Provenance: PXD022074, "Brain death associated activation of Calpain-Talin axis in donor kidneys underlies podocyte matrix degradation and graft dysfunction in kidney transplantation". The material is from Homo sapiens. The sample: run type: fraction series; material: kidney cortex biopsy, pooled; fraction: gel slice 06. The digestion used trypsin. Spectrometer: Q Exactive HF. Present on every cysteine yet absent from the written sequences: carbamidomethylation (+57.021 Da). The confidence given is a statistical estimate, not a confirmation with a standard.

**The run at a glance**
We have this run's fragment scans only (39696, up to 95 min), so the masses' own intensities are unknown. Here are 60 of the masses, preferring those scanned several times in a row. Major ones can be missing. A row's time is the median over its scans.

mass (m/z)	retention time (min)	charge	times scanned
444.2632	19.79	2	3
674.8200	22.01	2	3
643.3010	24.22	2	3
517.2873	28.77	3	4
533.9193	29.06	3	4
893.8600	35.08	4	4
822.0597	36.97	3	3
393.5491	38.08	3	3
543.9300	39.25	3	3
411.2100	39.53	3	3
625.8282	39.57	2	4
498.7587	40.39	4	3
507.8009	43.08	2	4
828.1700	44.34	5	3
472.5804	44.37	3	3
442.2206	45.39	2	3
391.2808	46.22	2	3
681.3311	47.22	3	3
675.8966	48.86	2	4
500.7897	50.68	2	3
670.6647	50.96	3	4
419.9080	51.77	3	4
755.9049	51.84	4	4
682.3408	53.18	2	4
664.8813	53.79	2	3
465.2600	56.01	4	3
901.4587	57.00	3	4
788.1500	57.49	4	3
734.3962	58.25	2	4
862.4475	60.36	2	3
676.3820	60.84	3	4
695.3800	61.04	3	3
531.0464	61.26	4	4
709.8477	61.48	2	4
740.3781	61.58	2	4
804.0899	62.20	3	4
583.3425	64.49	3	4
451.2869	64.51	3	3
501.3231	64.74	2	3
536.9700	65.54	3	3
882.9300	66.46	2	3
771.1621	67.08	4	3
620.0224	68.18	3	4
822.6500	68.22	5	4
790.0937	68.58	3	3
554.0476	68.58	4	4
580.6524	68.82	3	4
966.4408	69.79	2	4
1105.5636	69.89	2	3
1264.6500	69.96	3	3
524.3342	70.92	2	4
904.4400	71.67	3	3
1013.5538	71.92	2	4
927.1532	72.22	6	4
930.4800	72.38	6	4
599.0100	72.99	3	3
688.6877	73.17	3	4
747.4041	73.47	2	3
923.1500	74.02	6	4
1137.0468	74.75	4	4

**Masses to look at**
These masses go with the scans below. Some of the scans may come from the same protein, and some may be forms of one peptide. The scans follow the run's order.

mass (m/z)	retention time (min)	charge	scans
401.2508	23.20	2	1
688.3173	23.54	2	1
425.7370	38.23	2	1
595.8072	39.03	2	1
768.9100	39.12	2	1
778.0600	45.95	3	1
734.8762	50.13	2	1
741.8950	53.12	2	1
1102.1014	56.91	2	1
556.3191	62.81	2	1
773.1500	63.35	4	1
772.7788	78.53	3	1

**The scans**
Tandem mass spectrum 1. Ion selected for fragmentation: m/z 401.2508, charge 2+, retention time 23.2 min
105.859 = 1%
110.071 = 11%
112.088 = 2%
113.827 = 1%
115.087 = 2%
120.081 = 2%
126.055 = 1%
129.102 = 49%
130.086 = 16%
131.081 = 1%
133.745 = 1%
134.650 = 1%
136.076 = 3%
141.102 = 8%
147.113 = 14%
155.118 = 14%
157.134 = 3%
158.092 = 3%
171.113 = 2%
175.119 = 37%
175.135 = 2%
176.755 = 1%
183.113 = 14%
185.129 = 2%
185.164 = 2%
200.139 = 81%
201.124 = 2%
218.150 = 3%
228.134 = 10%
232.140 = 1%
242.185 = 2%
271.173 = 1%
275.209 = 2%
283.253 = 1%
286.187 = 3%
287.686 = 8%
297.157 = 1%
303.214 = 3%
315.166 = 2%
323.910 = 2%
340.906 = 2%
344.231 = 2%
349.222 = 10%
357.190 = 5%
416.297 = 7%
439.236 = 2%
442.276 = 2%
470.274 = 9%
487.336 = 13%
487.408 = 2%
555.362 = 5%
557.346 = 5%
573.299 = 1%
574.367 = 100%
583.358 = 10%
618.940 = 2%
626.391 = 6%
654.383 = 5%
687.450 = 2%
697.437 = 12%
Fragment matches:
mz,ion
175.119,y1
303.214,y2
416.297,y3
487.336,y4
574.367,y5
287.686,y5(2+)
687.450,y6
344.231,y6(2+)
228.134,b2
315.166,b3
158.092,y1-NH3
286.187,y2-NH3
557.346,y5-NH3
297.157,b3-H2O
200.139,a2
157.134,internal AL-CO
183.113,internal IS-H2O
185.129,internal AL
201.124,internal IS
242.185,internal LK
112.088,imm(R-NH3)
Likeliest peptide: NISALKR (prob. 99%)
Protein: TBC1 domain family member 9B (TBC1D9B, Q66K14)

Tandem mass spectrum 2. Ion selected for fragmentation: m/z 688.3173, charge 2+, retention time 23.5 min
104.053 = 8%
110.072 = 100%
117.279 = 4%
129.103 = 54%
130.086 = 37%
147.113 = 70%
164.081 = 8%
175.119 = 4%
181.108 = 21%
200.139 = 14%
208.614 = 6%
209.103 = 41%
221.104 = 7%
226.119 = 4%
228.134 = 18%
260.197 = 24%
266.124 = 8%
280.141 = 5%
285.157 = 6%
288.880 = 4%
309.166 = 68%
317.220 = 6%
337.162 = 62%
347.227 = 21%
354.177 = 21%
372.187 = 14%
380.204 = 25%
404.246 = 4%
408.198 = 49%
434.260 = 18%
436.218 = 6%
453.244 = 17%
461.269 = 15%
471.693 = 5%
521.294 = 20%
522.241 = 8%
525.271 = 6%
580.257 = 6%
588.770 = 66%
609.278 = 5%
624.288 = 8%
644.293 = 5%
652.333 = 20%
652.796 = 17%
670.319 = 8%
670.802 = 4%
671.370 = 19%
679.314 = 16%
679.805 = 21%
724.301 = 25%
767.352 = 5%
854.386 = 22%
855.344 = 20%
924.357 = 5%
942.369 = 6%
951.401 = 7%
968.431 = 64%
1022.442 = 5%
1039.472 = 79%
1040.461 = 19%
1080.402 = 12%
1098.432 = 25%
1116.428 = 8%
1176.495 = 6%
Fragment matches:
mz,ion
147.113,y1
260.197,y2
347.227,y3
434.260,y4
521.294,y5
652.333,y6
767.352,y7
854.386,y8
968.431,y9
1039.472,y10
588.770,y11(2+)
624.288,y12(2+)
652.796,y13(2+)
337.162,b4
408.198,b5
522.241,b6
609.278,b7
724.301,b8
855.344,b9
942.369,b10
471.693,b10(2+)
1116.428,b12
129.103,y1-H2O
130.086,y1-NH3
951.401,y9-NH3
1022.442,y10-NH3
580.257,y11-NH3(2+)
644.293,y13-NH3(2+)
924.357,b10-H2O
1098.432,b12-H2O
309.166,a4
380.204,a5
679.314,p-H2O(2+)
679.805,p-NH3(2+)
181.108,internal AH-CO
209.103,internal AH
266.124,internal GAH
280.141,internal AHA
104.053,imm(M)
110.072,imm(H)
Likeliest peptide: AGAHANSDMSSSLK (prob. 99%)
Protein: Solute carrier family 23 member 1 (SLC23A1, Q9UHI7)

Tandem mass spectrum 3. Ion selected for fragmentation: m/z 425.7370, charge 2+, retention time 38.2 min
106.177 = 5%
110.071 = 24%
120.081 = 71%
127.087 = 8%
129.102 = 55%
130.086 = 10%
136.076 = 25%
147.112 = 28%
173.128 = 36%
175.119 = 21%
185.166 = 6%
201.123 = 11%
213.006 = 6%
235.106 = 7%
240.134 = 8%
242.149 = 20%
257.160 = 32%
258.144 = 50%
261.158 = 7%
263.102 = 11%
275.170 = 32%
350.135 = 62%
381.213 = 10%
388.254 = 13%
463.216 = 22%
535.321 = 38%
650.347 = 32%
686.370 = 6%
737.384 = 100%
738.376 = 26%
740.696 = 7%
Fragment matches:
mz,ion
147.112,y1
275.170,y2
388.254,y3
535.321,y4
650.347,y5
737.384,y6
201.123,b2
463.216,b4
129.102,y1-H2O
130.086,y1-NH3
257.160,y2-H2O
258.144,y2-NH3
173.128,a2
235.106,internal DF-CO
242.149,internal LQ
261.158,internal FL
263.102,internal DF
350.135,internal SDF
120.081,imm(F)
Likeliest peptide: ISDFLQK (prob. 99%)
Protein: TBC1 domain family member 9B (TBC1D9B, Q66K14)

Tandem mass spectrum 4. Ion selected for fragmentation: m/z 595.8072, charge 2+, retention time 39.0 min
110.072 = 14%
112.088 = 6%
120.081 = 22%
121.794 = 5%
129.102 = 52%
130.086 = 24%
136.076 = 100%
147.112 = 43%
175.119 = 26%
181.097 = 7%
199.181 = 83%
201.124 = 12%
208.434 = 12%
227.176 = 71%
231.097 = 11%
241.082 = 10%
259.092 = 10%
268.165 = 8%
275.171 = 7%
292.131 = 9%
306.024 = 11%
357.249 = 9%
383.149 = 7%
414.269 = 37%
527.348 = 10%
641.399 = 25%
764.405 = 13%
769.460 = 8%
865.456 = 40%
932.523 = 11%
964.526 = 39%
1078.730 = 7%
Fragment matches:
mz,ion
147.112,y1
357.249,y3
414.269,y4
527.348,y5
641.399,y6
769.460,y7
932.523,y8
259.092,b2
129.102,y1-H2O
130.086,y1-NH3
241.082,b2-H2O
231.097,a2
268.165,internal LGP
136.076,imm(Y)
Likeliest peptide: EEYQNLGPIK (prob. 99%)
Protein: Na(+)/dicarboxylate cotransporter 3 (SLC13A3, Q8WWT9)

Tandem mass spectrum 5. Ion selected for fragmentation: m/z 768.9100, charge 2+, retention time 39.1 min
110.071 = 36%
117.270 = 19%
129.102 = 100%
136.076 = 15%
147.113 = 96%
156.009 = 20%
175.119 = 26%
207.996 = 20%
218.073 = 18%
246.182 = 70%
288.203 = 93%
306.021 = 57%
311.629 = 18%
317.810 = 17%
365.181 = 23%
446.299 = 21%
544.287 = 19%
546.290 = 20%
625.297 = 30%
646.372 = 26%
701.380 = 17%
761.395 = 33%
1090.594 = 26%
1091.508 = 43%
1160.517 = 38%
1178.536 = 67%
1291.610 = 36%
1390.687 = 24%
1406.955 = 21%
Fragment matches:
mz,ion
147.113,y1
246.182,y2
446.299,y4
646.372,b5
761.395,b6
1091.508,b9
1178.536,b10
1291.610,b11
1390.687,b12
129.102,y1-H2O
1160.517,b10-H2O
Likeliest peptide: RQTFIDNTDSIVK (prob. 90%)
Protein: Ras GTPase-activating-like protein IQGAP2 (IQGAP2, Q13576)

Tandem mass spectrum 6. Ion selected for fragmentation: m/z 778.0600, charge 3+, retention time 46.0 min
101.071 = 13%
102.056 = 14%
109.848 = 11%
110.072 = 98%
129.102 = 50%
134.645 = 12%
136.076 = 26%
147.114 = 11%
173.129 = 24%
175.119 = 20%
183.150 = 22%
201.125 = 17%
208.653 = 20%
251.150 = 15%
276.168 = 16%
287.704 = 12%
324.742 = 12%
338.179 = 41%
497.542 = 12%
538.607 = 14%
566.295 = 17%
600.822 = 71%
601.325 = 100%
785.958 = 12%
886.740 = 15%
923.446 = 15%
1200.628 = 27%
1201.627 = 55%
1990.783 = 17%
Fragment matches:
mz,ion
175.119,y1
276.168,y2
1201.627,y10
601.325,y10(2+)
201.125,b2
173.129,a2
101.071,imm(Q)
102.056,imm(E)
Likeliest peptide: TVEDLKNNESQWKDSPLATR as its M+1 isotope (prob. 55%)
Protein: Ubiquitin conjugation factor E4 B (UBE4B, O95155), if the peptide is right

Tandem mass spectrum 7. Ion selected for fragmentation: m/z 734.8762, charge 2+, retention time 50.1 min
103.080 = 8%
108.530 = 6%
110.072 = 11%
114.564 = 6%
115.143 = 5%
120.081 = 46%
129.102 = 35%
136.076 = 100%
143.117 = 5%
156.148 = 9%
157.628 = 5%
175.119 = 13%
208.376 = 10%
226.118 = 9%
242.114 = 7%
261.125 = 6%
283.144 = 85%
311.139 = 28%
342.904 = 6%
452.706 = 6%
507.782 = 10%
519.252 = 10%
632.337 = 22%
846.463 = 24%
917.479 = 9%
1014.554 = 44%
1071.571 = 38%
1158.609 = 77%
Fragment matches:
mz,ion
175.119,y1
519.252,y4
632.337,y5
846.463,y7
1014.554,y9
507.782,y9(2+)
1071.571,y10
1158.609,y11
311.139,b2
283.144,a2
226.118,internal GPA
242.114,internal SGP
120.081,imm(F)
136.076,imm(Y)
Likeliest peptide: YFSGPAITLENTR (prob. 99%)
Protein: Ubiquitin conjugation factor E4 B (UBE4B, O95155)

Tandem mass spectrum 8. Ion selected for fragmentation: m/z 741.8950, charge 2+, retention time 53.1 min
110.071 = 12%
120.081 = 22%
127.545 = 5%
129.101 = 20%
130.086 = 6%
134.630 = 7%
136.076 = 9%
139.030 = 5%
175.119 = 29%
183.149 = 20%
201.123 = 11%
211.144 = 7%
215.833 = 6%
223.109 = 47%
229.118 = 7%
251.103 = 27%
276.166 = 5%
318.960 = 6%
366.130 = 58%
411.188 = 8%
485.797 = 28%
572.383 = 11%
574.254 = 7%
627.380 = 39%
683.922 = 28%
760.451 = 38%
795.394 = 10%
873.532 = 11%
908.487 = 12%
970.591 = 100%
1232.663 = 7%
Fragment matches:
mz,ion
175.119,y1
572.383,y5
760.451,y7
873.532,y8
970.591,y9
485.797,y9(2+)
251.103,b2
366.130,b3
223.109,a2
183.149,internal PI-CO
211.144,internal PI
120.081,imm(F)
136.076,imm(Y)
Likeliest peptide: SYDFPIGMGIVKR (prob. 99%)
Protein: Solute carrier family 23 member 1 (SLC23A1, Q9UHI7)

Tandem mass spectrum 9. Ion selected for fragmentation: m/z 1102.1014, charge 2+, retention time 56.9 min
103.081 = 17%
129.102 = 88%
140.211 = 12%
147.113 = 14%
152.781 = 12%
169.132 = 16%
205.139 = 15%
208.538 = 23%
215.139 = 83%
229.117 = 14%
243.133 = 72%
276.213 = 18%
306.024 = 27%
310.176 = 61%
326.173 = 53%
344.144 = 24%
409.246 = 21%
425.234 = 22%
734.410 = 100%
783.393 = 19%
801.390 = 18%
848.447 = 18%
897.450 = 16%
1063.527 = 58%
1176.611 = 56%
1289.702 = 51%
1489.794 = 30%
Fragment matches:
mz,ion
147.113,y1
310.176,y2
409.246,y3
734.410,y6
848.447,y7
1063.527,y9
1176.611,y10
1289.702,y11
243.133,b2
801.390,b7
129.102,y1-H2O
783.393,b7-H2O
897.450,b8-NH3
215.139,a2
229.117,internal ID
344.144,internal IDD
Likeliest peptide: EIIDDKSLIINTNPVEVYK (prob. 99%)
Protein: Ras GTPase-activating-like protein IQGAP2 (IQGAP2, Q13576)

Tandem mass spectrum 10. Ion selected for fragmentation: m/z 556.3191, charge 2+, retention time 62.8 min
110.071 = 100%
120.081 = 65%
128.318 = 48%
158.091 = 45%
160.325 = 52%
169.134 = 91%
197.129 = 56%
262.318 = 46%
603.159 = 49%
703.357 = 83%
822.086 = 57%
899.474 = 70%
Fragment matches:
mz,ion
703.357,y5
899.474,y7
158.091,y1-NH3
120.081,imm(F)
Likeliest peptide: VLPVFYFAR (prob. 70%)
Protein: Ubiquitin carboxyl-terminal hydrolase 19 (USP19, O94966), if the peptide is right

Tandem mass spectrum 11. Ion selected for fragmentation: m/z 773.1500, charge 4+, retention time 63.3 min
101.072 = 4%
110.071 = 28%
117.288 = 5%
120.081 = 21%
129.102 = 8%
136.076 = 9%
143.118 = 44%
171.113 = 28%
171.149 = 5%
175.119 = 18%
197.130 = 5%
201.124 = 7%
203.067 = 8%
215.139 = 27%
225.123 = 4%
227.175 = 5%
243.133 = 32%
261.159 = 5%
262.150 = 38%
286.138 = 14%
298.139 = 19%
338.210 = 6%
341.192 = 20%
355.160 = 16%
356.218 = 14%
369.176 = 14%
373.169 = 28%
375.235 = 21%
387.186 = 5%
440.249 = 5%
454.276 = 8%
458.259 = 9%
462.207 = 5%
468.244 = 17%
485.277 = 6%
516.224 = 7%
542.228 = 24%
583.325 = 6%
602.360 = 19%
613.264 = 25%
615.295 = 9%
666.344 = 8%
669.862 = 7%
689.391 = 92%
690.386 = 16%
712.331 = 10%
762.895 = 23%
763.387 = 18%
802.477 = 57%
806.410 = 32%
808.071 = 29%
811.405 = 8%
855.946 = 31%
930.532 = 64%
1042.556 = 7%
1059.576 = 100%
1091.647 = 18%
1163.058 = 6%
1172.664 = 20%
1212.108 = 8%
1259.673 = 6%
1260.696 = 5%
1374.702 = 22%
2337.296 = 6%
Fragment matches:
mz,ion
341.192,y3
454.276,y4
583.325,y5
1091.647,y10
669.862,y12(2+)
762.895,y14(2+)
806.410,y15(2+)
855.946,y16(2+)
808.071,y23(3+)
243.133,b2
356.218,b3
666.344,b5
129.102,y1-H2O
225.123,b2-H2O
338.210,b3-H2O
485.277,b4-H2O
215.139,a2
373.169,internal VSGE
542.228,internal PPSME
613.264,internal PPSMEA
110.071,imm(H)
120.081,imm(F)
136.076,imm(Y)
Likeliest peptide: ELLFYPPSMEAVVSGESCPGKLIEIHGK as its M+2 isotope (prob. 90%)
Protein: BOS complex subunit NOMO2 (NOMO2, Q5JPE7) (or a close relative)

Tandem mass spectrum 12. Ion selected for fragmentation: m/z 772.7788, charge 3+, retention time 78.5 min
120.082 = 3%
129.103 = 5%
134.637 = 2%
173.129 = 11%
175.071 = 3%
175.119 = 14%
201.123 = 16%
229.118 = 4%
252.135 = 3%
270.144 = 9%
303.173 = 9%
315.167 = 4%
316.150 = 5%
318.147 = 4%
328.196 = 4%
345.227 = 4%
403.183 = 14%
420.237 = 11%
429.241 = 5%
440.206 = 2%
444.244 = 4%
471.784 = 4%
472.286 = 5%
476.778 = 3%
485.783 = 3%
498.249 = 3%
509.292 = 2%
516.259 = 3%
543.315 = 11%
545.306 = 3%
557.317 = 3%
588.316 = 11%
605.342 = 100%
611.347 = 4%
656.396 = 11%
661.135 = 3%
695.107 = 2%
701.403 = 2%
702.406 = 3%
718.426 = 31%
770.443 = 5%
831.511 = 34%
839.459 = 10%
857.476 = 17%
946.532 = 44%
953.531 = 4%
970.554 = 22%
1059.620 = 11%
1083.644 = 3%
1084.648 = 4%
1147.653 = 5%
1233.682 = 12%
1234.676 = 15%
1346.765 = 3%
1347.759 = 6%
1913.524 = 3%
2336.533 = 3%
Fragment matches:
mz,ion
175.119,y1
345.227,y3
605.342,y5
303.173,y5(2+)
718.426,y6
831.511,y7
946.532,y8
1059.620,y9
1233.682,y11
1346.765,y12
201.123,b2
316.150,b3
444.244,b4
543.315,b5
656.396,b6
770.443,b7
857.476,b8
429.241,b8(2+)
970.554,b9
485.783,b9(2+)
1083.644,b10
328.196,y3-NH3
588.316,y5-NH3
701.403,y6-NH3
839.459,b8-H2O
420.237,b8-H2O(2+)
953.531,b9-NH3
476.778,b9-H2O(2+)
173.129,a2
175.071,internal SS
229.118,internal LD
315.167,internal LNS
318.147,internal PYG
403.183,internal SSLD
1084.648,b10 isotope
1234.676,y11 isotope
Likeliest peptide: VTDKVLNSIISSLDLLPYGLR (prob. 99%)
Protein: Ras GTPase-activating-like protein IQGAP2 (IQGAP2, Q13576)

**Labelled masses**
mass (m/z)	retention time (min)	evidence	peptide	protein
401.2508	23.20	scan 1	NISALKR	TBC1D9B
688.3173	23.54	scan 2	AGAHANSDMSSSLK	SLC23A1
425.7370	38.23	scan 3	ISDFLQK	TBC1D9B
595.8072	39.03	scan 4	EEYQNLGPIK	SLC13A3
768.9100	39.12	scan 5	RQTFIDNTDSIVK	IQGAP2
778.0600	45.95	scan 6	TVEDLKNNESQWKDSPLATR as its M+1 isotope (uncertain)	UBE4B, if the peptide is right
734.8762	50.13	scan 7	YFSGPAITLENTR	UBE4B
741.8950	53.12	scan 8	SYDFPIGMGIVKR	SLC23A1
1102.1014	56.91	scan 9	EIIDDKSLIINTNPVEVYK	IQGAP2
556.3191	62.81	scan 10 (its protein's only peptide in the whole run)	VLPVFYFAR (uncertain)	USP19, if the peptide is right (rests on one peptide)
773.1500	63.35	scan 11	ELLFYPPSMEAVVSGESCPGKLIEIHGK as its M+2 isotope	NOMO2 (or a close relative)
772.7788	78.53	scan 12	VTDKVLNSIISSLDLLPYGLR	IQGAP2

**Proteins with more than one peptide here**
- Scans 1 and 3: 2 peptides of TBC1 domain family member 9B (TBC1D9B, Q66K14). These scans cover residues 273-279 and 390-396 of its 1250 residues.
- Scans 2 and 8: 2 peptides of Solute carrier family 23 member 1 (SLC23A1, Q9UHI7). These scans cover residues 529-555 of its 598 residues.
- Scans 5, 9 and 12: 3 peptides of Ras GTPase-activating-like protein IQGAP2 (IQGAP2, Q13576). These scans cover residues 714-726, 991-1009 and 1054-1074 of its 1575 residues.